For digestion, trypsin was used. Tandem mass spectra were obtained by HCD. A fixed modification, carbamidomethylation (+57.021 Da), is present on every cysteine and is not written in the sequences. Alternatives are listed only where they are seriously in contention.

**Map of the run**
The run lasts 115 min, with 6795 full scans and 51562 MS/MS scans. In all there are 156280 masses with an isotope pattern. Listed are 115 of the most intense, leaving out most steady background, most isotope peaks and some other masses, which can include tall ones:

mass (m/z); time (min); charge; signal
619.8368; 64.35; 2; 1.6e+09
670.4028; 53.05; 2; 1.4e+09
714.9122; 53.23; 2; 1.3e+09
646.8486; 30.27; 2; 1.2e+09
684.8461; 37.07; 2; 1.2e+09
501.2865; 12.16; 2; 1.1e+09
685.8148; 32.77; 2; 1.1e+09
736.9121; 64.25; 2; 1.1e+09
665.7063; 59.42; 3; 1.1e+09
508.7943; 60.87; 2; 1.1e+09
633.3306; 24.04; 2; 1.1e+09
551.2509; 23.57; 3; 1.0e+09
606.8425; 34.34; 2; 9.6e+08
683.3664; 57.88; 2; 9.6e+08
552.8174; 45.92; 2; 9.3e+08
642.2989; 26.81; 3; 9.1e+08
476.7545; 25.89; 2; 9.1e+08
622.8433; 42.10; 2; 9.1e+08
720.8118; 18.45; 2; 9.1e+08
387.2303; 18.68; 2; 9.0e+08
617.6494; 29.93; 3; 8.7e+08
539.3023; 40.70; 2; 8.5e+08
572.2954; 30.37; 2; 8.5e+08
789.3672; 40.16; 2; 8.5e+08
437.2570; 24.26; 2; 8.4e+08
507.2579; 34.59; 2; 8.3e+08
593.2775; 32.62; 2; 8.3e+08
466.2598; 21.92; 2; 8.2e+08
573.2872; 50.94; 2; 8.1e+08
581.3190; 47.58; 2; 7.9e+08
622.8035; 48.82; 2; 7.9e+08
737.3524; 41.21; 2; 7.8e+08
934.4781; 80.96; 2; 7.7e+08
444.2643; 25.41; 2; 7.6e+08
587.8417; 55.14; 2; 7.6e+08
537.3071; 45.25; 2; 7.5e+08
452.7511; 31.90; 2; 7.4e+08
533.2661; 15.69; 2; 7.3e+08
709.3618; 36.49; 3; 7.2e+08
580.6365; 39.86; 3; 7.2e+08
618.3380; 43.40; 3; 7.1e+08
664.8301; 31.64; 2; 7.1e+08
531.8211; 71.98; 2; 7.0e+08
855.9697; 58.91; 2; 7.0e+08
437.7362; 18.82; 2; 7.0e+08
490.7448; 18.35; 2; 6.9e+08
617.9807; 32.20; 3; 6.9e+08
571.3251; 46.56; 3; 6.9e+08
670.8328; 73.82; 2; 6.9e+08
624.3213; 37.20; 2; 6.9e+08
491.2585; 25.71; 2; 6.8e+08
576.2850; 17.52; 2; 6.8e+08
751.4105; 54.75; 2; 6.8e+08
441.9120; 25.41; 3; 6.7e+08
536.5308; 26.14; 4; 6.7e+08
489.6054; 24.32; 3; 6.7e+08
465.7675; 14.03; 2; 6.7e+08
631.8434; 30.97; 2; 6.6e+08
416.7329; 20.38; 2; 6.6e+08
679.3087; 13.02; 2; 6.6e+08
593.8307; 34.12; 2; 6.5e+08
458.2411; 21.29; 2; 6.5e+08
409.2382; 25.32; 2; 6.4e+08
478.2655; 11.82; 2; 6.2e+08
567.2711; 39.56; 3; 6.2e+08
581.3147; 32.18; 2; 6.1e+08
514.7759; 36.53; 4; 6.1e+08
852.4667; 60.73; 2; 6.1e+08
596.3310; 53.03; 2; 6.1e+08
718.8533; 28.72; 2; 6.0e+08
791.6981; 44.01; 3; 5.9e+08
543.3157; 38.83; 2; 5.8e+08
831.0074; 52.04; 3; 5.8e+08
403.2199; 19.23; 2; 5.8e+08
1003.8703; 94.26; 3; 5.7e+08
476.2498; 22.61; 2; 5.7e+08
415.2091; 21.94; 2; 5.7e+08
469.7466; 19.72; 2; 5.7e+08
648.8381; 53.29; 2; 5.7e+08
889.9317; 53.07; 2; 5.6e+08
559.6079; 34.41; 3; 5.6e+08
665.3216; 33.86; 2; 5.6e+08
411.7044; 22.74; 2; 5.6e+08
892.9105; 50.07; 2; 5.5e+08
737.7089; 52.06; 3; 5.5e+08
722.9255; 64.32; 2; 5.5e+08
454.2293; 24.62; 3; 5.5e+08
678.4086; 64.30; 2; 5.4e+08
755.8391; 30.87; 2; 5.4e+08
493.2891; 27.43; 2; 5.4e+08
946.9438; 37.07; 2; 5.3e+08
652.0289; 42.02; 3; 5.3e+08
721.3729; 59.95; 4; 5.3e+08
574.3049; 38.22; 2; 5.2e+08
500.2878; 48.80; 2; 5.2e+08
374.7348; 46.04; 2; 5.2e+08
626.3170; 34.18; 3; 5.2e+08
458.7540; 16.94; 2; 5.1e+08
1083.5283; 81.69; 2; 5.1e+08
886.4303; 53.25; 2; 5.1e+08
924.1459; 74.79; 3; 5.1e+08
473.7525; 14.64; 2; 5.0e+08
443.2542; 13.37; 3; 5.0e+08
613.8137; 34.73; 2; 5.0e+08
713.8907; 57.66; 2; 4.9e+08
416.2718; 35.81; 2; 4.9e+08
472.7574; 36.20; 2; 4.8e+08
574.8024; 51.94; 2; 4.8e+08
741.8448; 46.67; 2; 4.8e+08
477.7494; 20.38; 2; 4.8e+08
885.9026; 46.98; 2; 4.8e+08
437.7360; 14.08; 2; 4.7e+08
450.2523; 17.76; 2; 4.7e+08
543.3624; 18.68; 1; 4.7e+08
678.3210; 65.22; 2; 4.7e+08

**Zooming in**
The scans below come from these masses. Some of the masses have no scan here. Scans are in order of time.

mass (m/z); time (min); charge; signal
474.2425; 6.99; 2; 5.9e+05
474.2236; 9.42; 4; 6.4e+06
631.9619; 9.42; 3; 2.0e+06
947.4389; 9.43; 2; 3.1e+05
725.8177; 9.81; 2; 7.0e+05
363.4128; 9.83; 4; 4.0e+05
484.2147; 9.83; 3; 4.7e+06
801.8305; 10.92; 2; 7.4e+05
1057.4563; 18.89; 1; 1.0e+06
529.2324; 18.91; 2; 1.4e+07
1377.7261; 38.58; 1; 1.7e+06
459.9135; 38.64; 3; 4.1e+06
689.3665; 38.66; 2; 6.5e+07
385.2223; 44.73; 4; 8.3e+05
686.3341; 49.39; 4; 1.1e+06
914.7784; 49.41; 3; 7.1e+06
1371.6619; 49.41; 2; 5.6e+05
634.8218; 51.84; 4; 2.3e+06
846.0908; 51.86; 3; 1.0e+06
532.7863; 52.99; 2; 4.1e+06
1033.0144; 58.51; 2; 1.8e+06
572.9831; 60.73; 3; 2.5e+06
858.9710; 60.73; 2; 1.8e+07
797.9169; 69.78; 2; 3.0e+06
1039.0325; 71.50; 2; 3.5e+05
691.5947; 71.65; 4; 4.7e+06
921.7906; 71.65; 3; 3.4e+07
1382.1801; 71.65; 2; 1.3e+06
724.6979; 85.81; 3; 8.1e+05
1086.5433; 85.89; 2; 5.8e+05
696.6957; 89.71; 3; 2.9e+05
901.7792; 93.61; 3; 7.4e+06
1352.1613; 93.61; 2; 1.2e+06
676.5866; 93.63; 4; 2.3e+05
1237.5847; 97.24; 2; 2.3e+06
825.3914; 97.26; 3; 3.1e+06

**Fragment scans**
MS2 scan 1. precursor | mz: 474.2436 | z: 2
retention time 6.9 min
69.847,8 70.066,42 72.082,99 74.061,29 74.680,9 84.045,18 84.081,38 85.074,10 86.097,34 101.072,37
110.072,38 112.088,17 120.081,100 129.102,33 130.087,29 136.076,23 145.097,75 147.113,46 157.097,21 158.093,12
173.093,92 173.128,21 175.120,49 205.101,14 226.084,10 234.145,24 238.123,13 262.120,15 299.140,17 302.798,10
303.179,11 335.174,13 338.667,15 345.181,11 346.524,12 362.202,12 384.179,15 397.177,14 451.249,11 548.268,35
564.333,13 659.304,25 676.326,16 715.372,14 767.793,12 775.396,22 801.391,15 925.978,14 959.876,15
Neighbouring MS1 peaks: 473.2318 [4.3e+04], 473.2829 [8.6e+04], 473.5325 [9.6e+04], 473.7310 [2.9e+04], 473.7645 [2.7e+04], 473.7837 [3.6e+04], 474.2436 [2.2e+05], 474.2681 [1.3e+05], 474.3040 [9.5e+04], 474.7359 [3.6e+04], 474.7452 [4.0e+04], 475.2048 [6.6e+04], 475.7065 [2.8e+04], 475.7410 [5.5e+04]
Assignment: TAVQDAQSK - almost certain, 99%
Matched peaks: y1 = 147.113, y2 = 234.145, y3 = 362.202, y5 = 548.268, y6 = 676.326, y6²⁺ = 338.667, y7 = 775.396, b2 = 173.093, y1-H2O = 129.102, y1-NH3 = 130.087, y3-NH3 = 345.181, y6-NH3 = 659.304, a1 = 74.061, a2 = 145.097, Imm-V = 72.082, Imm-Q-NH3 = 84.045, Imm-K-NH3 = 84.081, Imm-Q = 101.072

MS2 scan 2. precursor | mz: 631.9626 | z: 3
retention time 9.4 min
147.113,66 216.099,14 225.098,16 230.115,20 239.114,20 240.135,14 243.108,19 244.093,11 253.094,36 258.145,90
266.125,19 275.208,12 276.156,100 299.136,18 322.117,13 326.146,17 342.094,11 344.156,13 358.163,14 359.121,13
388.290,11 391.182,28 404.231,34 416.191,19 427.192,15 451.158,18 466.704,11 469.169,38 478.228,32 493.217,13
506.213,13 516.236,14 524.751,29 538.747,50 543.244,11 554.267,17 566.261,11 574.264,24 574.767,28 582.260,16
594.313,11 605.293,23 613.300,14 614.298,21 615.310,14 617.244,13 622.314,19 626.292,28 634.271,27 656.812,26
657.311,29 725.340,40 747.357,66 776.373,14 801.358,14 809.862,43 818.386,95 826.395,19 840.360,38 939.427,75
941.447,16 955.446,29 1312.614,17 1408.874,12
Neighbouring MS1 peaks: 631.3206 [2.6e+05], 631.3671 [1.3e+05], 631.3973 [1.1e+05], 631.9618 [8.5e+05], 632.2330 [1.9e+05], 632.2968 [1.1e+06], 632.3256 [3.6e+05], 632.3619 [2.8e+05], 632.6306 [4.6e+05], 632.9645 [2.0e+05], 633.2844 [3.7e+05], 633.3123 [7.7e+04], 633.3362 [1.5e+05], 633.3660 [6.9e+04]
Assignment: AGNTTHSGNVHAIQDDEK - almost certain, 99%
Matched peaks: y1 = 147.113, y2 = 276.156, y3 = 391.182, y4 = 506.213, y5 = 634.271, y6 = 747.357, y7 = 818.386, y8 = 955.446, y8²⁺ = 478.228, y11²⁺ = 613.300, y12 = 1312.614, y12²⁺ = 656.812, y13²⁺ = 725.340, y15²⁺ = 826.395, b3 = 243.108, b4 = 344.156, b6 = 582.260, b9 = 840.360, b10 = 939.427, b11²⁺ = 538.747, b12²⁺ = 574.264, b16²⁺ = 809.862, y2-H2O = 258.145, y5-NH3 = 617.244, y7-NH3 = 801.358, b3-H2O = 225.098, b4-H2O = 326.146, b5-H2O = 427.192, a6 = 554.267, precursor-NH3³⁺ = 626.292, internal-NT = 216.099, internal-TH = 239.114, internal-QD = 244.093, internal-QDD = 359.121, b12²⁺ 13C = 574.767, y12²⁺ 13C = 657.311

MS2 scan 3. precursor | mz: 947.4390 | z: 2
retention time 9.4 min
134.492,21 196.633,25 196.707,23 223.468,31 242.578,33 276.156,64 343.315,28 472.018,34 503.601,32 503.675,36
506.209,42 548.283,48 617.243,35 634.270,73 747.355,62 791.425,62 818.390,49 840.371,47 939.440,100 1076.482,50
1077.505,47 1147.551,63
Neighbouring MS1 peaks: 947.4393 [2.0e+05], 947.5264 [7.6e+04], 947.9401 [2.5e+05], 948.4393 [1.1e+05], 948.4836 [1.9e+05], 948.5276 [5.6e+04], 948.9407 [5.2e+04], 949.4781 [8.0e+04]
The same neutral mass as scan 2, in a different charge state and at about the same time. Shared peaks include scan 2's b9, b10, y2, y4, y5, y6 and y7.
Assignment: AGNTTHSGNVHAIQDDEK - highly likely, 90%
Matched peaks: y2 = 276.156, y4 = 506.209, y5 = 634.270, y6 = 747.355, y7 = 818.390, b9 = 840.371, b10 = 939.440, b11 = 1076.482, y5-NH3 = 617.243

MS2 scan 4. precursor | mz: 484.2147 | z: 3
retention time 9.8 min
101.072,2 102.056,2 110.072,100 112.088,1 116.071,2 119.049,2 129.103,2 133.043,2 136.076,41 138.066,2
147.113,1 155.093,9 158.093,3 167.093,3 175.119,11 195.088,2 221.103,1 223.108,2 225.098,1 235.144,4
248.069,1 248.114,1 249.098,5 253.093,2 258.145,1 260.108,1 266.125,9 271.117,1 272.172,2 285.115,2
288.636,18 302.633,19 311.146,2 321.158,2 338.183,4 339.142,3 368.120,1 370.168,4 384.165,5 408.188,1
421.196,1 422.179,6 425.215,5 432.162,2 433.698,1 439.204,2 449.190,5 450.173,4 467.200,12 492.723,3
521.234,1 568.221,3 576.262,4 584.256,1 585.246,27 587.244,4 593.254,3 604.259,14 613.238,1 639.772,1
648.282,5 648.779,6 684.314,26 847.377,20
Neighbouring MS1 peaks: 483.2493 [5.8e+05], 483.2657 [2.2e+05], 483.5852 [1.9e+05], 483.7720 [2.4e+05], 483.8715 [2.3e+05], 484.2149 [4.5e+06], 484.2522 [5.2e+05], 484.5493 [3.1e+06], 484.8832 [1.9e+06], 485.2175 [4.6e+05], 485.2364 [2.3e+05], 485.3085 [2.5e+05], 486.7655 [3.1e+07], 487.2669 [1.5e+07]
Assignment: HQGSGHYVCSYR - almost certain, 99%
Matched peaks: y1 = 175.119, y2 = 338.183, y3 = 425.215, y4 = 585.246, y5 = 684.314, y6 = 847.377, y7²⁺ = 492.723, y8²⁺ = 521.234, y10²⁺ = 593.254, b2 = 266.125, b5 = 467.200, b6 = 604.259, b6²⁺ = 302.633, b7²⁺ = 384.165, b8²⁺ = 433.698, y1-NH3 = 158.093, y2-NH3 = 321.158, y3-NH3 = 408.188, y4-NH3 = 568.221, y10-H2O²⁺ = 584.256, y11-H2O²⁺ = 648.282, y11-NH3²⁺ = 648.779, b2-H2O = 248.114, b2-NH3 = 249.098, b5-H2O = 449.190, b5-NH3 = 450.173, b5-H2O²⁺ = 225.098, a5 = 439.204, a6 = 576.262, internal-GH-CO = 167.093, internal-GH = 195.088, internal-CS = 248.069, internal-VC = 260.108, internal-GSGH = 339.142, Imm-Q = 101.072, Imm-H = 110.072, Imm-R-NH3 = 112.088, Imm-C(cam) = 133.043, Imm-Y = 136.076

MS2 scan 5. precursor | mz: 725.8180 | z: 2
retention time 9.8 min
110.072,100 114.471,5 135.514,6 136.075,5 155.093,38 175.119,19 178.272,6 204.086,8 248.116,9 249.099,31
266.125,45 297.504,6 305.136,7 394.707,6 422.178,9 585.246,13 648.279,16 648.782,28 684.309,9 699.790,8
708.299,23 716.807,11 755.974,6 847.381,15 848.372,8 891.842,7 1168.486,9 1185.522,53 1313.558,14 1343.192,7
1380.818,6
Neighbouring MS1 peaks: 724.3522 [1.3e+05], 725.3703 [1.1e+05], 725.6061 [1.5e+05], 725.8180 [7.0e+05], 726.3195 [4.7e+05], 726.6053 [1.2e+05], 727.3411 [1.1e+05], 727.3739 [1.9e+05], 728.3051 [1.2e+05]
The same neutral mass as scan 4, in a different charge state and at about the same time. Recurring here: scan 4's b2, y1, y4, y5 and y6.
Assignment: HQGSGHYVCSYR - almost certain, 99%
Matched peaks: y1 = 175.119, y4 = 585.246, y5 = 684.309, y6 = 847.381, y10 = 1185.522, y11 = 1313.558, b2 = 266.125, y10-NH3 = 1168.486, y11-H2O²⁺ = 648.279, y11-NH3²⁺ = 648.782, b2-H2O = 248.116, b2-NH3 = 249.099, b3-H2O = 305.136, b8-H2O = 848.372, precursor-H2O²⁺ = 716.807, Imm-H = 110.072, Imm-Y = 136.075

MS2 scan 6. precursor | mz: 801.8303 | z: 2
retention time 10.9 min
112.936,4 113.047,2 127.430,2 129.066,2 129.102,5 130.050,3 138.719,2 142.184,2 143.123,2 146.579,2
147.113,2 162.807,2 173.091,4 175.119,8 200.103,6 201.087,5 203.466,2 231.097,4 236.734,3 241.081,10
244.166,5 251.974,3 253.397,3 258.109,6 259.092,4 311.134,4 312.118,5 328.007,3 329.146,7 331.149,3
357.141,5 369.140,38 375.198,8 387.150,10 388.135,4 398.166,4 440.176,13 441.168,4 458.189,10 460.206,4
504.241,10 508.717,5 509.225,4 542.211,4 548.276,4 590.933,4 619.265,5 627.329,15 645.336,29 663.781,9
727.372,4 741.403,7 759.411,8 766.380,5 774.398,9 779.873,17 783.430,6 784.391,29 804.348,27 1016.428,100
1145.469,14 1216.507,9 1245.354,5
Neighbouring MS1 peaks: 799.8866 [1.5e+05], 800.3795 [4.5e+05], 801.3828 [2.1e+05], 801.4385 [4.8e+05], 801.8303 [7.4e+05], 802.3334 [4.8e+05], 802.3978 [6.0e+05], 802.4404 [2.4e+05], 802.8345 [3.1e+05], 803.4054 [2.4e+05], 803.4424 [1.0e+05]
Assignment: EEQAEPDGQDEAER - almost certain, 99%
Matched peaks: y1 = 175.119, y3 = 375.198, y4 = 504.241, y5 = 619.265, y7 = 804.348, y9 = 1016.428, y9²⁺ = 508.717, y10 = 1145.469, y11 = 1216.507, b2 = 259.092, b3 = 387.150, b4 = 458.189, y12-H2O²⁺ = 663.781, b2-H2O = 241.081, b3-H2O = 369.140, b4-H2O = 440.176, a2 = 231.097, internal-AE-CO = 173.091, internal-QA = 200.103, internal-AE = 201.087, internal-EQ = 258.109, internal-EQA-H2O = 311.134, internal-EQA = 329.146, internal-PDGQ = 398.166

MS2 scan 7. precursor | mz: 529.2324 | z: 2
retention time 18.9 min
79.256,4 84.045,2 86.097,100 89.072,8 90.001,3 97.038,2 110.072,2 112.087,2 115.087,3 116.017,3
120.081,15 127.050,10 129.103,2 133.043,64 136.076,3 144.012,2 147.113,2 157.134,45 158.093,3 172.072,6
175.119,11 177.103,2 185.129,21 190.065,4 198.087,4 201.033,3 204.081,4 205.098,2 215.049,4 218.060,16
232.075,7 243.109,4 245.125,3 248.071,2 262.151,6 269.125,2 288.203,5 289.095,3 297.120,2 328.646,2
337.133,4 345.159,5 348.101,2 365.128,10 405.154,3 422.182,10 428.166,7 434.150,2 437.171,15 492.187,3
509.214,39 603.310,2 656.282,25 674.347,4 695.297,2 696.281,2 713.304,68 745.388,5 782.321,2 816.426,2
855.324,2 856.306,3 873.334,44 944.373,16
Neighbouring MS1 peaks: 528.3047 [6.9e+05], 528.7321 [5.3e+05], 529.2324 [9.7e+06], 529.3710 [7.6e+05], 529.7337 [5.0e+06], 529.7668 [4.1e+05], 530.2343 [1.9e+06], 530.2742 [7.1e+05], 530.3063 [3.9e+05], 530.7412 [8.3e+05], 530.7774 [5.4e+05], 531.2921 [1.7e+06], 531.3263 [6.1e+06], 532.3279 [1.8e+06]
Assignment: LACGFSCSR - almost certain, 99%
Matched peaks: y1 = 175.119, y2 = 262.151, y3 = 422.182, y4 = 509.214, y5 = 656.282, y5²⁺ = 328.646, y6 = 713.304, y7 = 873.334, y7²⁺ = 437.171, y8 = 944.373, b2 = 185.129, b3 = 345.159, y1-NH3 = 158.093, y2-NH3 = 245.125, y3-NH3 = 405.154, y4-NH3 = 492.187, y6-H2O = 695.297, y6-NH3 = 696.281, y7-H2O = 855.324, y7-NH3 = 856.306, y7-H2O²⁺ = 428.166, a2 = 157.134, internal-GF-CO = 177.103, internal-CG-CO = 190.065, internal-AC-CO = 204.081, internal-GF = 205.098, internal-CG = 218.060, internal-AC = 232.075, internal-SC = 248.071, internal-ACG = 289.095, internal-CGF = 365.128, Imm-L/I = 86.097, Imm-R-NH3 = 112.087, Imm-F = 120.081, Imm-C(cam) = 133.043

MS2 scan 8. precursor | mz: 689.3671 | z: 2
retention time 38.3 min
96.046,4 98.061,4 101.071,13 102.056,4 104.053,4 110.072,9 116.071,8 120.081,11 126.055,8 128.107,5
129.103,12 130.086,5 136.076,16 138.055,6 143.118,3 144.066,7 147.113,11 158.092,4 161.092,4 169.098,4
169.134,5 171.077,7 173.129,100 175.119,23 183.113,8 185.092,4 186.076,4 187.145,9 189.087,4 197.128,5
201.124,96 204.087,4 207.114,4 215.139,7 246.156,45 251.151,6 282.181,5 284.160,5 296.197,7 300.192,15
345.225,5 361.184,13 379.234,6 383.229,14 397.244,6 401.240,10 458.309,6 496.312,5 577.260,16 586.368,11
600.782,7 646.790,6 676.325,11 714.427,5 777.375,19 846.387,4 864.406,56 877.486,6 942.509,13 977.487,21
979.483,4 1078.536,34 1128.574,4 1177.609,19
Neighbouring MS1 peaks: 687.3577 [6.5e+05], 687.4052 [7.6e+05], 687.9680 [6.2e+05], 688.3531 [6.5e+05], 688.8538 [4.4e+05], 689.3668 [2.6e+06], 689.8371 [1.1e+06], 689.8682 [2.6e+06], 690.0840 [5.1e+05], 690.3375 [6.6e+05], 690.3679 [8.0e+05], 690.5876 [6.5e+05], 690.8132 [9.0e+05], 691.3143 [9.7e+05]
Assignment: TVVTLSTVTDDAR - almost certain, 99%
Matched peaks: y1 = 175.119, y2 = 246.156, y3 = 361.184, y5 = 577.260, y6 = 676.325, y7 = 777.375, y8 = 864.406, y9 = 977.487, y10 = 1078.536, y11 = 1177.609, b2 = 201.124, b3 = 300.192, b4 = 401.240, y1-NH3 = 158.092, b2-H2O = 183.113, b3-H2O = 282.181, b4-H2O = 383.229, b5-H2O = 496.312, a2 = 173.129, internal-ST-CO = 161.092, internal-ST-H2O = 171.077, internal-TL-CO = 187.145, internal-ST = 189.087, internal-TL-H2O = 197.128, internal-TL = 215.139

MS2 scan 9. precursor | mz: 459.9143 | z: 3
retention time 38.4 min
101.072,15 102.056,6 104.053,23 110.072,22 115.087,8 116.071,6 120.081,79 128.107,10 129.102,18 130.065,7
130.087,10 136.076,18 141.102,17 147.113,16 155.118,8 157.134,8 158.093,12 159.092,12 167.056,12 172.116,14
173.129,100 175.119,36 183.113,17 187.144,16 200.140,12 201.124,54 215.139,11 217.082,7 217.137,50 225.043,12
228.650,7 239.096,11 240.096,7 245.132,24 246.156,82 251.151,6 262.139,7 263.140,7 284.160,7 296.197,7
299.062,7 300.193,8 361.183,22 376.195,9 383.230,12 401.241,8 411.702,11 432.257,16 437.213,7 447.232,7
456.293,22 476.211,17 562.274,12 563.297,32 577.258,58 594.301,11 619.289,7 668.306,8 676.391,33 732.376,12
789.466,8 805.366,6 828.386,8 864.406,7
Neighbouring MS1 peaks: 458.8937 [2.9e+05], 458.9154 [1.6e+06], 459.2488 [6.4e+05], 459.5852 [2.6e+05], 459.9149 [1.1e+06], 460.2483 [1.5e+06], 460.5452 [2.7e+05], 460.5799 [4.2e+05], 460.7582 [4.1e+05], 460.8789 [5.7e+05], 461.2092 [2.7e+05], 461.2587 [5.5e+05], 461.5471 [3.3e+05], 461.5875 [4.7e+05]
The same neutral mass as scan 8, in a different charge state and at about the same time. Shared peaks include that scan's b2, b3, b4, y1, y2, y3, y5 and y8.
Assignment: TVVTLSTVTDDAR - almost certain, 99%
Matched peaks: y1 = 175.119, y2 = 246.156, y3 = 361.183, y4 = 476.211, y5 = 577.258, y8 = 864.406, b2 = 201.124, b3 = 300.193, b4 = 401.241, y1-NH3 = 158.093, b2-H2O = 183.113, b4-H2O = 383.230, a2 = 173.129

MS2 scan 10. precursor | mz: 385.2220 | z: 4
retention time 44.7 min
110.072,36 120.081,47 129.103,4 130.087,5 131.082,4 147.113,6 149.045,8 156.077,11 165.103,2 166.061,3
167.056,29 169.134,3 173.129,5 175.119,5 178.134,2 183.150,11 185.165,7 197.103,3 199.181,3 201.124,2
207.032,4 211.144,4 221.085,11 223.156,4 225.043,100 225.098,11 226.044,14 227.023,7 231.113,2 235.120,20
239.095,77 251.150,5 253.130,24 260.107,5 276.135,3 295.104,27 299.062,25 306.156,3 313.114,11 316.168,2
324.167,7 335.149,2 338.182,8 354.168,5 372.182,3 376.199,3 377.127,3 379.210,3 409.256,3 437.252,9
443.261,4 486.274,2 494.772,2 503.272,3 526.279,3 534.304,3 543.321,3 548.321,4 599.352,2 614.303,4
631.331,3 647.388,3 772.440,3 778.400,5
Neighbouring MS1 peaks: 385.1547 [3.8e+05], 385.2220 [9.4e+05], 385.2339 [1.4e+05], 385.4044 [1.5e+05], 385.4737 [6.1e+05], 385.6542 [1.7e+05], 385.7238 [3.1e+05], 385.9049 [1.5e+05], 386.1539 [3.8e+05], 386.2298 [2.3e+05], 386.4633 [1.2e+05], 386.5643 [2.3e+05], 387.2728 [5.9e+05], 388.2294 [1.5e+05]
Assignment: IVSHLPLFQLHPH - almost certain, 98%
Matched peaks: y1 = 156.077, y2 = 253.130, y4 = 503.272, y5 = 631.331, y5²⁺ = 316.168, y6 = 778.400, y8²⁺ = 494.772, b4 = 437.252, b6 = 647.388, y2-H2O = 235.120, y5-NH3 = 614.303, a2 = 185.165, a4 = 409.256, internal-VSH-H2O = 306.156, internal-VSH = 324.167, internal-SHL = 338.182, internal-QLH = 379.210, internal-PLFQ = 486.274, internal-FQLH = 526.279, internal-PLFQL = 599.352, Imm-H = 110.072, Imm-F = 120.081

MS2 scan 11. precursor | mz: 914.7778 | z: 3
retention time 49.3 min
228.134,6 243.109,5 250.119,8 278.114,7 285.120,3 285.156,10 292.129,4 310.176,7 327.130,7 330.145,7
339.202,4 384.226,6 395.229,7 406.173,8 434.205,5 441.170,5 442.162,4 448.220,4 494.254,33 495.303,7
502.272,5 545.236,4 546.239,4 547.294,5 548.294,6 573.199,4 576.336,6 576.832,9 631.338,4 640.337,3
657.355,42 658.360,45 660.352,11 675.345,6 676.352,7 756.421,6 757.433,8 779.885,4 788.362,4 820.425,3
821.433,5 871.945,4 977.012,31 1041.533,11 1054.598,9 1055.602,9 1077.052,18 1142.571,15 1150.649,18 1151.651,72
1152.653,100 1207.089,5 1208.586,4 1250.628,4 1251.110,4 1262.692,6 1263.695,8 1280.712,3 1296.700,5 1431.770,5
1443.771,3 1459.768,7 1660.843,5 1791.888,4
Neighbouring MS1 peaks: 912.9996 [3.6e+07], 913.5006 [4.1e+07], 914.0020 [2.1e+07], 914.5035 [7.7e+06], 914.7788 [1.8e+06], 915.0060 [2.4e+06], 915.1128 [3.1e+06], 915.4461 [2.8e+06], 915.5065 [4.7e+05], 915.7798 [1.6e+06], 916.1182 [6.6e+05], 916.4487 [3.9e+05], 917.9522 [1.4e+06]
Assignment: AGNSEMAEPIAIRPTSETVMYPSYK - highly likely, 90%
Matched peaks: y2 = 310.176, y4 = 494.254, y6 = 788.362, y13²⁺ = 779.885, y15²⁺ = 871.945, y17²⁺ = 977.012, y18²⁺ = 1041.533, y19²⁺ = 1077.052, y20²⁺ = 1142.571, y21²⁺ = 1207.089, y22²⁺ = 1250.628, b3 = 243.109, b4 = 330.145, b5-H2O = 441.170, b5-NH3 = 442.162, b6-NH3 = 573.199

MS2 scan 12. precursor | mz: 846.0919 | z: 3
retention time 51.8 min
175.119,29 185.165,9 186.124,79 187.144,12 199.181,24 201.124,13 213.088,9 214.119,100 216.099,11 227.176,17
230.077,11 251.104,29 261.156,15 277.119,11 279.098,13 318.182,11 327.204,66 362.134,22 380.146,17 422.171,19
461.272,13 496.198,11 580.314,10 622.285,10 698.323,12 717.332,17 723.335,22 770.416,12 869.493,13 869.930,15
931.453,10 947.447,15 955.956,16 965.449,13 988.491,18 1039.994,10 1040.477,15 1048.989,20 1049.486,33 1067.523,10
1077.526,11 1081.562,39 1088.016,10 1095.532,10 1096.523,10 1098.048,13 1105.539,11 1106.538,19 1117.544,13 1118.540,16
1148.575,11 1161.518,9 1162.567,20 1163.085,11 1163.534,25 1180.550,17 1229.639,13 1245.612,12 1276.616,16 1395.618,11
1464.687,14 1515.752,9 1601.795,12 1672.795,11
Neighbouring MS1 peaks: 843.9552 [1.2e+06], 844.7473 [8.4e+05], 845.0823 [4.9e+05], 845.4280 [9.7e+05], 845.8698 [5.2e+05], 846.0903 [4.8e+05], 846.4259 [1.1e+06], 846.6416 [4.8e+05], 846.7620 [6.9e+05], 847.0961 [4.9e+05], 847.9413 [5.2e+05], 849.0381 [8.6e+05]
Assignment: NVIIWGN[Deamidated]HSGTQFPDVTHATVNK - highly likely, 95%
Matched peaks: y2 = 261.156, y4 = 461.272, y7 = 770.416, y8 = 869.493, y10 = 1081.562, y15 = 1601.795, y16²⁺ = 869.930, y18²⁺ = 955.956, y19²⁺ = 1048.989, y20²⁺ = 1105.539, b2 = 214.119, b3 = 327.204, y18-NH3²⁺ = 947.447, y19-H2O²⁺ = 1039.994, y19-NH3²⁺ = 1040.477, y20-H2O²⁺ = 1096.523, b11-H2O = 1162.567, a2 = 186.124, internal-II-CO = 199.181, internal-VT = 201.124, internal-PD = 213.088, internal-II = 227.176, internal-WGN[Deamidated]H = 496.198, y19²⁺ 13C = 1049.486

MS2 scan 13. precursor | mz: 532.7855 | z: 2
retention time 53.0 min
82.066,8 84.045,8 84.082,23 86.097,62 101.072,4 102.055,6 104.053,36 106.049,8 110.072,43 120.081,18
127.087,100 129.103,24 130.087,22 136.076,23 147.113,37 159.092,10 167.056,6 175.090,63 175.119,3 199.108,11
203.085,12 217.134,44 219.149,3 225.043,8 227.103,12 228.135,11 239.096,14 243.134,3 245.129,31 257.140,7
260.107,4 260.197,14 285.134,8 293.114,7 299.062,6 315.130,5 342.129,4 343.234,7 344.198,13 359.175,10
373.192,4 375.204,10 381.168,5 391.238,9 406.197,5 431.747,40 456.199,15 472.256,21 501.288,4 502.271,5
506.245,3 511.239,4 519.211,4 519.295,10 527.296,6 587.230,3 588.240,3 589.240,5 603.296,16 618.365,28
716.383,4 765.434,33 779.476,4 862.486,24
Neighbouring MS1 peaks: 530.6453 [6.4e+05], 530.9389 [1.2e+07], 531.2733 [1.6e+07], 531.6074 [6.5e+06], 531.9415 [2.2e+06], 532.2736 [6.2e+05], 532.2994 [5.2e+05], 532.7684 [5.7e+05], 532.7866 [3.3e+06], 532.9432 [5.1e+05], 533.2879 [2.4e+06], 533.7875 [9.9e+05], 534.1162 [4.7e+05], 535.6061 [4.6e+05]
Assignment: AMPFVQMIK - almost certain, 99%
Matched peaks: y1 = 147.113, y2 = 260.197, y3 = 391.238, y4 = 519.295, y5 = 618.365, y6 = 765.434, y7 = 862.486, y7²⁺ = 431.747, b2 = 203.085, y1-H2O = 129.103, y1-NH3 = 130.087, y4-H2O = 501.288, y4-NH3 = 502.271, a2 = 175.090, internal-PF-CO = 217.134, internal-VQ = 228.135, internal-PF = 245.129, internal-QM = 260.107, internal-PFV = 344.198, internal-VQM = 359.175, internal-QMI = 373.192, internal-FVQ = 375.204, internal-PFVQ = 472.256, internal-FVQM = 506.245, internal-PFVQM = 603.296, internal-PFVQMI = 716.383, Imm-Q-NH3 = 84.045, Imm-K-NH3 = 84.082, Imm-L/I = 86.097, Imm-Q = 101.072, Imm-M = 104.053, Imm-F = 120.081

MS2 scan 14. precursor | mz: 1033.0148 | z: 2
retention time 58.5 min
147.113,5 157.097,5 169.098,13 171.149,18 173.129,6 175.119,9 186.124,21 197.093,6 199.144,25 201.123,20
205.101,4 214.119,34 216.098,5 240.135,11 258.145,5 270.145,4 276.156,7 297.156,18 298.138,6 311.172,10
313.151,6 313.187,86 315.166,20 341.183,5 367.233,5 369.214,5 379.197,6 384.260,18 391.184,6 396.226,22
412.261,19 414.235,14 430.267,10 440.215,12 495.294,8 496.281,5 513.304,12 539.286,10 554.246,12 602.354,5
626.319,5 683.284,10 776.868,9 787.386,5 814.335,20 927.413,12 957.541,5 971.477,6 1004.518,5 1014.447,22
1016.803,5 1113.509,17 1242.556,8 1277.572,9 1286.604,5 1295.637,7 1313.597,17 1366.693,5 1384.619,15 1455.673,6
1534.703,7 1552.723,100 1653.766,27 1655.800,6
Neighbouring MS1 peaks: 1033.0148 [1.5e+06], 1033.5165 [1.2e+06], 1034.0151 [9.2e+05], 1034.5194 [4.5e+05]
Assignment: VVNVTPAAAEVSLMEYDEK - almost certain, 99%
Matched peaks: y1 = 147.113, y2 = 276.156, y3 = 391.184, y4 = 554.246, y5 = 683.284, y6 = 814.335, y7 = 927.413, y8 = 1014.447, y9 = 1113.509, y10 = 1242.556, y11 = 1313.597, y12 = 1384.619, y13 = 1455.673, y14 = 1552.723, y14²⁺ = 776.868, y15 = 1653.766, b2 = 199.144, b3 = 313.187, b4 = 412.261, b5 = 513.304, y2-H2O = 258.145, y14-H2O = 1534.703, b5-H2O = 495.294, b5-NH3 = 496.281, a2 = 171.149, a4 = 384.260, internal-PA = 169.098, internal-VT-CO = 173.129, internal-VN-CO = 186.124, internal-VT = 201.123, internal-VN = 214.119, internal-PAA = 240.135, internal-TPA = 270.145, internal-NVT-H2O = 297.156, internal-PAAA = 311.172, internal-NVT = 315.166, internal-TPAA = 341.183, internal-VTPA = 369.214, internal-VNVT = 414.235, internal-PAAAE = 440.215, internal-PAAAEV = 539.286

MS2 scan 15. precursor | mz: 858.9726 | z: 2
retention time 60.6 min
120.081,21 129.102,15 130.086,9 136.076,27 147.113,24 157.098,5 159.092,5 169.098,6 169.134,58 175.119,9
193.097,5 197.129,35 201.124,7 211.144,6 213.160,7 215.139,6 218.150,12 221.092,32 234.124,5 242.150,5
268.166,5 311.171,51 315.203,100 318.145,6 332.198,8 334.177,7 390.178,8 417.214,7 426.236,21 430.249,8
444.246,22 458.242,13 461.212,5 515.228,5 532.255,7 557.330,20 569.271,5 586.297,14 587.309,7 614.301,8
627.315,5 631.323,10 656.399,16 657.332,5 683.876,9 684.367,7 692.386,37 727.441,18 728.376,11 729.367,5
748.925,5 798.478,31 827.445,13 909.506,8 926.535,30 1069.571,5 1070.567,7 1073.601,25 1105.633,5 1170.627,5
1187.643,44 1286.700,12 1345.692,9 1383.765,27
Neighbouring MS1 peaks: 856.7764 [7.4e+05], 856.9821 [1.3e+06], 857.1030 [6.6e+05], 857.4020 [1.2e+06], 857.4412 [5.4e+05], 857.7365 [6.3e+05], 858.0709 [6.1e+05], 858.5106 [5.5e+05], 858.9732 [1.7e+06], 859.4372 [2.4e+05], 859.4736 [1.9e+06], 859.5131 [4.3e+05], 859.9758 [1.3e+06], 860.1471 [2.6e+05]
Assignment: YGLPVNFQAAVIEPAK - almost certain, 99%
Matched peaks: y1 = 147.113, y2 = 218.150, y3 = 315.203, y4 = 444.246, y5 = 557.330, y6 = 656.399, y7 = 727.441, y8 = 798.478, y9 = 926.535, y10 = 1073.601, y11 = 1187.643, y13 = 1383.765, y13²⁺ = 692.386, y14²⁺ = 748.925, b2 = 221.092, b3 = 334.177, y1-H2O = 129.102, y1-NH3 = 130.086, y2-NH3 = 201.124, y4-H2O = 426.236, y9-NH3 = 909.506, y11-NH3 = 1170.627, y13-NH3²⁺ = 683.876, b6-NH3 = 627.315, a2 = 193.097, internal-PA = 169.098, internal-PV-CO = 169.134, internal-PV = 197.129, internal-LP = 211.144, internal-VI = 213.160, internal-AAV = 242.150, internal-GLP = 268.166, internal-PVN = 311.171, internal-NFQ = 390.178, internal-PVNF = 458.242, internal-NFQA = 461.212, internal-PVNFQ = 586.297, internal-PVNFQA = 657.332, Imm-F = 120.081, Imm-Y = 136.076

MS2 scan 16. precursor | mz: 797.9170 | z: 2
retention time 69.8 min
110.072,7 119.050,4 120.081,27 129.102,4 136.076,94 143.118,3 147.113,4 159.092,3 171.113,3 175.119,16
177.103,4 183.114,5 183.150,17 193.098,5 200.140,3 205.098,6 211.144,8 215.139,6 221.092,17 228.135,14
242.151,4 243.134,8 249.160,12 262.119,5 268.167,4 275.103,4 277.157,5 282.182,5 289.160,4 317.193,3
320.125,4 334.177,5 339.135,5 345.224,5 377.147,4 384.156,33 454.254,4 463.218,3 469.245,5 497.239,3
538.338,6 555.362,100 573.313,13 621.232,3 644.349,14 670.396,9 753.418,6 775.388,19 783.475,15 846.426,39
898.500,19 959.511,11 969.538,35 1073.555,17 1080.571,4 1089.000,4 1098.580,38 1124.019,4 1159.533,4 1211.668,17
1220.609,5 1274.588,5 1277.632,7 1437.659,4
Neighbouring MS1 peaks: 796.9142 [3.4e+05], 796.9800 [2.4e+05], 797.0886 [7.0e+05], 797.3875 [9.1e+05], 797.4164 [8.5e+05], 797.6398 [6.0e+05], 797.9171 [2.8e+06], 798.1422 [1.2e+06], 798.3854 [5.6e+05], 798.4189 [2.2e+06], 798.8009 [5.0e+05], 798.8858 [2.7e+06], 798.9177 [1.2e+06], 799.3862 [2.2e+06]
Assignment: YGYLEADLDPLGLR - highly likely, 90%
Matched peaks: y1 = 175.119, y3 = 345.224, y5 = 555.362, y6 = 670.396, y7 = 783.475, y8 = 898.500, y9 = 969.538, y10 = 1098.580, y11 = 1211.668, b2 = 221.092, b3 = 384.156, b4 = 497.239, y5-NH3 = 538.338, y10-H2O = 1080.571, a2 = 193.098, a4 = 469.245, internal-LG-CO = 143.118, internal-LG = 171.113, internal-PL-CO = 183.150, internal-PL = 211.144, internal-LE-CO = 215.139, internal-LE = 243.134, internal-YL-CO = 249.160, internal-PLG = 268.167, internal-YL = 277.157, internal-GYL = 334.177, internal-GYLE = 463.218, Imm-Y = 136.076
Further peaks fit a co-eluting peptide: DGFGFNIAMAGLNGGR (2+), giving y3 = 289.160, b3 = 320.125, b4 = 377.147, y6 = 573.313, y7 = 644.349, y8 = 775.388, y9 = 846.426, y10 = 959.511, y11 = 1073.555

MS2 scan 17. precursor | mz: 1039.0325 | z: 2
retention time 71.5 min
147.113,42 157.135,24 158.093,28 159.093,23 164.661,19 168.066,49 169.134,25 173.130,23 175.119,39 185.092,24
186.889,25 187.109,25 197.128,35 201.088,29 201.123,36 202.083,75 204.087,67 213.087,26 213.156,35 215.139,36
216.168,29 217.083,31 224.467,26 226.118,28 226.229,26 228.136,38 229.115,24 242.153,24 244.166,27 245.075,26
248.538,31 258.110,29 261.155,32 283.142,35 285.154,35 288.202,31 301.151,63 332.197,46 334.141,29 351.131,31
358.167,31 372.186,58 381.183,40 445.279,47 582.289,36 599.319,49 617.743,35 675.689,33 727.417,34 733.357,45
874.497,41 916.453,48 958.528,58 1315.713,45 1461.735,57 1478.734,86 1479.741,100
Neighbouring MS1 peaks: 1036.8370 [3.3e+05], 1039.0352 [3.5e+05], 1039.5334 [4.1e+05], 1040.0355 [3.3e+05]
Assignment: NSVANIGQTAYAEALEIANK - highly likely, 90%
Matched peaks: y1 = 147.113, y2 = 261.155, y3 = 332.197, y4 = 445.279, y9 = 958.528, y14 = 1478.734, b2 = 202.083, b3 = 301.151, b4 = 372.186, b6 = 599.319, y14-NH3 = 1461.735, b3-H2O = 283.142, b6-NH3 = 582.289, y14 13C = 1479.741

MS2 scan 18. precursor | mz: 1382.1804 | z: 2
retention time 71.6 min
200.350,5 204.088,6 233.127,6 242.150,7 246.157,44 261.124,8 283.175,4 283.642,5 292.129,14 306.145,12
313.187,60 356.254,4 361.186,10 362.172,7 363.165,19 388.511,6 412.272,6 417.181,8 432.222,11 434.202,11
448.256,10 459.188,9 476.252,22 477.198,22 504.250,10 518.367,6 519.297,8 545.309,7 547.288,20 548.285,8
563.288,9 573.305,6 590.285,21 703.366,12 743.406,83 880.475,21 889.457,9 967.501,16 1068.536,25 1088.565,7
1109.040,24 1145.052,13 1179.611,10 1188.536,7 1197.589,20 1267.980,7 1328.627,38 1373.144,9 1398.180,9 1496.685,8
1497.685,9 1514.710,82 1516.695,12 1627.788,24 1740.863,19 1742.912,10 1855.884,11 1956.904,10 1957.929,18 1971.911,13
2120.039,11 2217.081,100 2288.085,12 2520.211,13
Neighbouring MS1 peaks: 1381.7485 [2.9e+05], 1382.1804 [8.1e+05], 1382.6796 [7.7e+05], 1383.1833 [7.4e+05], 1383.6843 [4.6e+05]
Assignment: AIQYAPYTDLIWMETSHPTIADAR - almost certain, 99%
Matched peaks: y2 = 246.157, y3 = 361.186, y4 = 432.222, y5 = 545.309, y7 = 743.406, y8 = 880.475, y9 = 967.501, y10 = 1068.536, y11 = 1197.589, y12 = 1328.627, y13 = 1514.710, y14 = 1627.788, y15 = 1740.863, y16 = 1855.884, y18 = 2120.039, y19 = 2217.081, y19²⁺ = 1109.040, y20 = 2288.085, b3 = 313.187, b4 = 476.252, b5 = 547.288, y13-H2O = 1496.685, y13-NH3 = 1497.685, a4 = 448.256, a5 = 519.297, internal-PY-CO = 233.127, internal-IQ = 242.150, internal-PY = 261.124, internal-QY = 292.129, internal-PYT = 362.172, internal-QYA = 363.165, internal-PYTD = 477.198, internal-PYTDL = 590.285, internal-PYTDLI = 703.366

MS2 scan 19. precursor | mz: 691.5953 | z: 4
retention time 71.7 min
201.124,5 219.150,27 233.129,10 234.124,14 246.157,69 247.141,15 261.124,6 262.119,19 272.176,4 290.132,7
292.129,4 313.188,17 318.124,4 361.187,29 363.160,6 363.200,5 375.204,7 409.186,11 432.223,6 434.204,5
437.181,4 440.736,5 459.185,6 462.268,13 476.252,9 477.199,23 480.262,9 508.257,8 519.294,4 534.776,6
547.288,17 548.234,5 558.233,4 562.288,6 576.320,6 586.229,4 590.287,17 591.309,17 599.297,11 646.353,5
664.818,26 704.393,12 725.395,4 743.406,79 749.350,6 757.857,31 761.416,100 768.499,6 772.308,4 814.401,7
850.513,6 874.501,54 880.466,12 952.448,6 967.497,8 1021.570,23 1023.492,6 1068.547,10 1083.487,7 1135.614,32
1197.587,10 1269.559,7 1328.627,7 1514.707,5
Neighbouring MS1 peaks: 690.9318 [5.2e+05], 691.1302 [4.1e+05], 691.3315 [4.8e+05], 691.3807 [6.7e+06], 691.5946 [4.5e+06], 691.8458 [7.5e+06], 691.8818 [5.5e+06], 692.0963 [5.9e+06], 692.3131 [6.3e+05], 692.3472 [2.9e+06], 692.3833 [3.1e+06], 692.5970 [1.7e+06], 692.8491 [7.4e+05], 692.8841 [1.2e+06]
The same neutral mass as scan 18, in a different charge state and at about the same time. Recurring here: scan 18's y4, y7, y8, y9, y10, y11, y12 and y13.
Assignment: AIQYAPYTDLIWMETSHPTIADAR - almost certain, 99%
Matched peaks: y2 = 246.157, y3 = 361.187, y4 = 432.223, y6 = 646.353, y7 = 743.406, y8 = 880.466, y8²⁺ = 440.736, y9 = 967.497, y10 = 1068.547, y10²⁺ = 534.776, y11 = 1197.587, y11²⁺ = 599.297, y12 = 1328.627, y12²⁺ = 664.818, y13 = 1514.707, y13²⁺ = 757.857, y14²⁺ = 814.401, b3 = 313.188, b4 = 476.252, b5 = 547.288, y7-H2O = 725.395, y7-H2O²⁺ = 363.200, y11-H2O²⁺ = 590.287, y13-NH3²⁺ = 749.350, a5 = 519.294, internal-PY-CO = 233.129, internal-PY = 261.124, internal-QY = 292.129, internal-PYTD = 477.199
Further peaks fit a co-eluting peptide: VFNFLGLEVSTR (2+), giving y4 = 462.268, b4 = 508.257, y5 = 591.309, y6 = 704.393, y7 = 761.416, y8 = 874.501, y9 = 1021.570, y10 = 1135.614

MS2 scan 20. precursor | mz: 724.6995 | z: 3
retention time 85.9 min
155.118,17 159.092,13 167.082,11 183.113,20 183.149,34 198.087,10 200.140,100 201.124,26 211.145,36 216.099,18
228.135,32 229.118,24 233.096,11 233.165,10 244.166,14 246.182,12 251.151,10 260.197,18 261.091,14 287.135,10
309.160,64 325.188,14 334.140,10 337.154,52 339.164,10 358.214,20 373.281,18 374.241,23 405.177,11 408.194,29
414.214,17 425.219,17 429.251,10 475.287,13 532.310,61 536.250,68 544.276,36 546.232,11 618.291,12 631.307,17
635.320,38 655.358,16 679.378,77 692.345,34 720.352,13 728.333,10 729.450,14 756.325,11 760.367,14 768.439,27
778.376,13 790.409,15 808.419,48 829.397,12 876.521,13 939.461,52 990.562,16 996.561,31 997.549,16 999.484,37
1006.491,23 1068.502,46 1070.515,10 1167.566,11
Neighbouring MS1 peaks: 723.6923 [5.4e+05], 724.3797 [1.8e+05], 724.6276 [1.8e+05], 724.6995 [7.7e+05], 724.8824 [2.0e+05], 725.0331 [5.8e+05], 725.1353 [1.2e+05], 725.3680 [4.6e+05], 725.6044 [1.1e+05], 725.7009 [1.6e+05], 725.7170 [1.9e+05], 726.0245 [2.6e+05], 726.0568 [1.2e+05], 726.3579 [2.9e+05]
Assignment: NLPIFADSFVEMEFGTGAVK - almost certain, 99%
Matched peaks: y2 = 246.182, y4 = 374.241, y5 = 475.287, y6 = 532.310, y7 = 679.378, y8 = 808.419, y9 = 939.461, y10 = 1068.502, y11 = 1167.566, b2 = 228.135, b3 = 325.188, y8-H2O = 790.409, a2 = 200.140, internal-GTG-H2O = 198.087, internal-GTG = 216.099, internal-GTGA = 287.135, internal-FAD = 334.140, internal-PIF = 358.214, internal-PIFA = 429.251, internal-PIFAD = 544.276, internal-PIFADS = 631.307

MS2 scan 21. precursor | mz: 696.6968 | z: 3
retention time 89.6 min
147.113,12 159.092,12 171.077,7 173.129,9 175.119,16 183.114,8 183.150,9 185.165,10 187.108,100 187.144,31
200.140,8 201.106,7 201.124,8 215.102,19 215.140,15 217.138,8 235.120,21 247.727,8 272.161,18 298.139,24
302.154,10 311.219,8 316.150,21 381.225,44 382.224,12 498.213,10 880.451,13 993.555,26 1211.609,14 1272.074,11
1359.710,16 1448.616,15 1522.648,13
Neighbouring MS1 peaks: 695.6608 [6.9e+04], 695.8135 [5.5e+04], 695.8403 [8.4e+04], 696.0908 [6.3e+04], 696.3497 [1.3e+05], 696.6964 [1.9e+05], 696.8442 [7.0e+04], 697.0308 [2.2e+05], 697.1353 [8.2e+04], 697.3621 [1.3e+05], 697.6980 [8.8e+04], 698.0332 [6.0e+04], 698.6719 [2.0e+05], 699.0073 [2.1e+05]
Assignment: DVTLGMLFSMINNTGLPHK - highly likely, 90%
Matched peaks: y1 = 147.113, y3 = 381.225, y8 = 880.451, y9 = 993.555, y11 = 1211.609, b2 = 215.102, b3 = 316.150, b3-H2O = 298.139, a2 = 187.108, internal-VT-CO = 173.129, internal-VT-H2O = 183.114, internal-TL-CO = 187.144, internal-VT = 201.124, internal-TL = 215.140, internal-PH = 235.120, internal-TLG = 272.161, internal-LGM = 302.154

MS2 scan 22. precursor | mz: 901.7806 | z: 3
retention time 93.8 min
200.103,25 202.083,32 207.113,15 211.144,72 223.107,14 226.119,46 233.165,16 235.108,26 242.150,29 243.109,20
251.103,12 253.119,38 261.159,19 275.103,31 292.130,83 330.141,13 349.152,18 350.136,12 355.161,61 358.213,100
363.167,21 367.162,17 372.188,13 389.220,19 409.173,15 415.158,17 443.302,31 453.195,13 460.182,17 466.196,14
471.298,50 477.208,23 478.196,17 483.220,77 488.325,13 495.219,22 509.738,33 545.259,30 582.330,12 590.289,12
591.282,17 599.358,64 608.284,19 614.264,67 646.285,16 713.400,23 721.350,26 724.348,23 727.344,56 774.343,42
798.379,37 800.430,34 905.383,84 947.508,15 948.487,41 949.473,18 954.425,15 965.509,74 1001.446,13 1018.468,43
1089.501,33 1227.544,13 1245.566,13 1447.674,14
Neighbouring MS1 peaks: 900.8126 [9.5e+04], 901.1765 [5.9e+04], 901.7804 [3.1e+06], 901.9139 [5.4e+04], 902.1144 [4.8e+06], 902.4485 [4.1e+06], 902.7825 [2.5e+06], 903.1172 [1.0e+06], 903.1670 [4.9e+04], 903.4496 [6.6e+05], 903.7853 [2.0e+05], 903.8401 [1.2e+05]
Assignment: YQPQEQMIASSYAQLPLFLQNSF - highly likely, 90%
Matched peaks: y2 = 253.119, y3 = 367.162, y4 = 495.219, y8 = 965.509, b2 = 292.130, b5 = 646.285, b6 = 774.343, b7 = 905.383, b8 = 1018.468, b9 = 1089.501, y2-H2O = 235.108, y3-H2O = 349.152, y3-NH3 = 350.136, y4-H2O = 477.208, y4-NH3 = 478.196, y5-H2O = 590.289, y5-NH3 = 591.282, y8-H2O = 947.508, y8-NH3 = 948.487, b2-NH3 = 275.103, b8-NH3 = 1001.446, b11-H2O = 1245.566, internal-QNS = 330.141, internal-PQE = 355.161, internal-PLF = 358.213, internal-YAQ = 363.167, internal-FLQ = 389.220, internal-ASSY = 409.173, internal-LPLF = 471.298, internal-QPQE = 483.220, internal-PLFLQ = 599.358, internal-PQEQM = 614.264, internal-PLFLQN = 713.400, internal-PQEQMI = 727.344

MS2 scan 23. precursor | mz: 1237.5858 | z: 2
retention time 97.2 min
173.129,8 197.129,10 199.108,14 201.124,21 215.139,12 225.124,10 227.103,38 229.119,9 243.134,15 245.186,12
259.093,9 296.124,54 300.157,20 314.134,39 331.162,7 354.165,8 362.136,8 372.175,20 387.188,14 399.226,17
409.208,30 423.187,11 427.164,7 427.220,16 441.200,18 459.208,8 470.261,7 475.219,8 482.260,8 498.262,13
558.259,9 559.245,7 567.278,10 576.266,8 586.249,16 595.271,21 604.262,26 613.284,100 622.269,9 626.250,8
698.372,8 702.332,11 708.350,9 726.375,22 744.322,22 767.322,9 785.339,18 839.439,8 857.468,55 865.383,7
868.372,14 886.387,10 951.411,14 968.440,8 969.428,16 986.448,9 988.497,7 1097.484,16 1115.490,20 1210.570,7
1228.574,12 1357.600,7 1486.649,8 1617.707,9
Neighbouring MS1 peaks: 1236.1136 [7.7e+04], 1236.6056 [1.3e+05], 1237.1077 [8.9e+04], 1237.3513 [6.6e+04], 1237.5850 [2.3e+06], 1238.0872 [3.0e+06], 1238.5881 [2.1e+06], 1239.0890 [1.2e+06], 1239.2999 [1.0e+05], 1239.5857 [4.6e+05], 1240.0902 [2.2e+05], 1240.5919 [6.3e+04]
Assignment: EIESYYTTQIEEMPESIADLI - almost certain, 99%
Matched peaks: y2 = 245.186, y8 = 857.468, y9 = 988.497, b2 = 243.134, b3 = 372.175, b4 = 459.208, b5 = 622.269, b6 = 785.339, b7 = 886.387, b9 = 1115.490, b10 = 1228.574, b11 = 1357.600, b12 = 1486.649, b13 = 1617.707, y8-H2O = 839.439, b2-H2O = 225.124, b3-H2O = 354.165, b4-H2O = 441.200, b5-H2O = 604.262, b6-H2O = 767.322, b7-H2O = 868.372, b8-H2O = 969.428, b9-H2O = 1097.484, b10-H2O = 1210.570, a2 = 215.139, internal-PES-H2O = 296.124, internal-IAD = 300.157, internal-PES = 314.134, internal-TTQ = 331.162, internal-SIAD = 387.188, internal-PESI = 427.220, internal-PESIAD = 613.284

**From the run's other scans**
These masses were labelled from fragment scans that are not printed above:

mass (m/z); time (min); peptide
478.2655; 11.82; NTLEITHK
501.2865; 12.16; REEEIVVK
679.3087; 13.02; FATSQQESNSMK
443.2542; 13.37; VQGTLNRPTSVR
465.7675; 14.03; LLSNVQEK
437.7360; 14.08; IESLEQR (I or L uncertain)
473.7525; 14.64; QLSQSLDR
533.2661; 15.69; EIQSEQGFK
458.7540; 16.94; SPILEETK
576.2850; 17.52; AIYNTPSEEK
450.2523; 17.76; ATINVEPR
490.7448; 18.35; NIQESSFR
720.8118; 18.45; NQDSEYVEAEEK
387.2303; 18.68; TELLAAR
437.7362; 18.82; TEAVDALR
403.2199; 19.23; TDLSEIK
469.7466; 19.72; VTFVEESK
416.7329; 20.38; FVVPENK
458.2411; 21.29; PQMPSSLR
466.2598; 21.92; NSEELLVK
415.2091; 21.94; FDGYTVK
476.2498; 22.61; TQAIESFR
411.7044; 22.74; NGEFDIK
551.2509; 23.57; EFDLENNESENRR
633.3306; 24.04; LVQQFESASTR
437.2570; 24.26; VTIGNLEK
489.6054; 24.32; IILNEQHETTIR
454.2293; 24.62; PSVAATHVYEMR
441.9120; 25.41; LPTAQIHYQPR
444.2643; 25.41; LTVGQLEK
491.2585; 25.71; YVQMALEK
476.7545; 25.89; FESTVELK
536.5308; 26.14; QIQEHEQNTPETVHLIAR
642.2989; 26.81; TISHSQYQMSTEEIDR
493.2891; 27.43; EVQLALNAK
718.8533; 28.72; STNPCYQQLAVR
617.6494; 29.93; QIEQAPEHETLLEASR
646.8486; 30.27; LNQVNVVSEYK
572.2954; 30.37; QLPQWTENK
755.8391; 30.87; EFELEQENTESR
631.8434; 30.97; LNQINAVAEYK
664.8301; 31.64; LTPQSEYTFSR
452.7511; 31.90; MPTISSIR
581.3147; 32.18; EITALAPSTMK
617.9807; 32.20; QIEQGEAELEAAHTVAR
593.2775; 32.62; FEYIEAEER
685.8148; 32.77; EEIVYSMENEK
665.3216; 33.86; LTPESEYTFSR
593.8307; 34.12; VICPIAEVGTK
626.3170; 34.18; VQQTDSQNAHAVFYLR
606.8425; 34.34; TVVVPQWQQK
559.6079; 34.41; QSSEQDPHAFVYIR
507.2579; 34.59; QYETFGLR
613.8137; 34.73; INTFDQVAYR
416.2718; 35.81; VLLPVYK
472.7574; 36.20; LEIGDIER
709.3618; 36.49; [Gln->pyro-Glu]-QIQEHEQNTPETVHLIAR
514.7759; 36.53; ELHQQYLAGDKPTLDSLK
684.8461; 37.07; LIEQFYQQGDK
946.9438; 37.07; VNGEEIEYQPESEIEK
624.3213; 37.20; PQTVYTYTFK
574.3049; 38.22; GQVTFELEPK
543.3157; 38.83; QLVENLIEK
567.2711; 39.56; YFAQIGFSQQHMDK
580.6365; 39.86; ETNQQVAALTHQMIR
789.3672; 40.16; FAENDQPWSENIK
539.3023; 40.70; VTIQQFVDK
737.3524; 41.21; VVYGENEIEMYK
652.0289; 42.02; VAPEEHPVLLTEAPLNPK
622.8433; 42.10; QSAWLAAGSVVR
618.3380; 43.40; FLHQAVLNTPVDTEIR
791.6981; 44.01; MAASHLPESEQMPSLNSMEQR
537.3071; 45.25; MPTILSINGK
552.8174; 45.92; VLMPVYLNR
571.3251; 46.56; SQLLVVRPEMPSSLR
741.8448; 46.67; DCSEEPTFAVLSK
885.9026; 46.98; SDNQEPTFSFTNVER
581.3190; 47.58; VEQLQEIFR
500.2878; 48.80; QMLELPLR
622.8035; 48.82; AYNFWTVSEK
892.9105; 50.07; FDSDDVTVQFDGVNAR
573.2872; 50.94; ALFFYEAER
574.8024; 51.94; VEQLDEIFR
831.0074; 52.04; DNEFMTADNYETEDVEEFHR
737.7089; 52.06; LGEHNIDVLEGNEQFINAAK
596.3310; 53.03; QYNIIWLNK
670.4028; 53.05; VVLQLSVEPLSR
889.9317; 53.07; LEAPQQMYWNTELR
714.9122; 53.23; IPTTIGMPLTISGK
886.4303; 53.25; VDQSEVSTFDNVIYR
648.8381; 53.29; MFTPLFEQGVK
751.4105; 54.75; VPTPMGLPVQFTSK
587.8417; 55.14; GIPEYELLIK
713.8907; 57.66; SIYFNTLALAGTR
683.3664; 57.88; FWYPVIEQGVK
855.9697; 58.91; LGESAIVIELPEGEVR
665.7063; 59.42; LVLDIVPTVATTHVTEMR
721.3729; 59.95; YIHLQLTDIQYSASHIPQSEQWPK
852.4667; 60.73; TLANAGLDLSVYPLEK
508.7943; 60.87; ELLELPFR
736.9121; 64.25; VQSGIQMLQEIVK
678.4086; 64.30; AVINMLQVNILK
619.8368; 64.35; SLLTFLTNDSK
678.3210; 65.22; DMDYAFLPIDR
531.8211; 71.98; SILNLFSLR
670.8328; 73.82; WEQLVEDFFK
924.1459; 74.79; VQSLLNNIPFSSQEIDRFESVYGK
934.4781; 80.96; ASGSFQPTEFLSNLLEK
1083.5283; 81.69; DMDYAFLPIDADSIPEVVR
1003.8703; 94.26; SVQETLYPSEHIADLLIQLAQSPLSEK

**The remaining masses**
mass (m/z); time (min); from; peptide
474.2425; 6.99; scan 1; TAVQDAQSK
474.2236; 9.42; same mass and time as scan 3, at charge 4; AGNTTHSGNVHAIQDDEK
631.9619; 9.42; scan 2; AGNTTHSGNVHAIQDDEK
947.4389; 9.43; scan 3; AGNTTHSGNVHAIQDDEK
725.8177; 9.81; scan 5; HQGSGHYVCSYR
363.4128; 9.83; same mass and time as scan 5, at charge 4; HQGSGHYVCSYR
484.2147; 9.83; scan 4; HQGSGHYVCSYR
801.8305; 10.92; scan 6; EEQAEPDGQDEAER
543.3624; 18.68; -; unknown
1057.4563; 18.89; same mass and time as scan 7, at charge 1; LACGFSCSR
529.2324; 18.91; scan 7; LACGFSCSR
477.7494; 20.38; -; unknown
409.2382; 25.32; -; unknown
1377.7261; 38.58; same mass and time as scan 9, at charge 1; TVVTLSTVTDDAR
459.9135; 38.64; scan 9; TVVTLSTVTDDAR
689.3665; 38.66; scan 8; TVVTLSTVTDDAR
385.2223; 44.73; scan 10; IVSHLPLFQLHPH
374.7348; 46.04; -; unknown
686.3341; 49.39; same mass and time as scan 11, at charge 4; AGNSEMAEPIAIRPTSETVMYPSYK
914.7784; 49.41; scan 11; AGNSEMAEPIAIRPTSETVMYPSYK
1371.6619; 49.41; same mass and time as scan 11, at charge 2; AGNSEMAEPIAIRPTSETVMYPSYK
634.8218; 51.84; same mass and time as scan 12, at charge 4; NVIIWGN[Deamidated]HSGTQFPDVTHATVNK
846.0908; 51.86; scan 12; NVIIWGN[Deamidated]HSGTQFPDVTHATVNK
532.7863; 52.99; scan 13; AMPFVQMIK
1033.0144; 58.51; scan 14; VVNVTPAAAEVSLMEYDEK
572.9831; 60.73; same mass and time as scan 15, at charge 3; YGLPVNFQAAVIEPAK
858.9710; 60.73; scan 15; YGLPVNFQAAVIEPAK
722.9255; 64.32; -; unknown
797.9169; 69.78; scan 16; YGYLEADLDPLGLR
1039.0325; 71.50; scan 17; NSVANIGQTAYAEALEIANK
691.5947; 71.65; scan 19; AIQYAPYTDLIWMETSHPTIADAR
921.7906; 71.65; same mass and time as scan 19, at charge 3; AIQYAPYTDLIWMETSHPTIADAR
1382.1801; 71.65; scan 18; AIQYAPYTDLIWMETSHPTIADAR
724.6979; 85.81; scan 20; NLPIFADSFVEMEFGTGAVK
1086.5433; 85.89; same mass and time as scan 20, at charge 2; NLPIFADSFVEMEFGTGAVK
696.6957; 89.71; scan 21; DVTLGMLFSMINNTGLPHK
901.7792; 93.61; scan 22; YQPQEQMIASSYAQLPLFLQNSF
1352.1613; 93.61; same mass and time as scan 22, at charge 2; YQPQEQMIASSYAQLPLFLQNSF
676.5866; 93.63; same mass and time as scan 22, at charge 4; YQPQEQMIASSYAQLPLFLQNSF
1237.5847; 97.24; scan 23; EIESYYTTQIEEMPESIADLI
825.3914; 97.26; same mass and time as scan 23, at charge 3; EIESYYTTQIEEMPESIADLI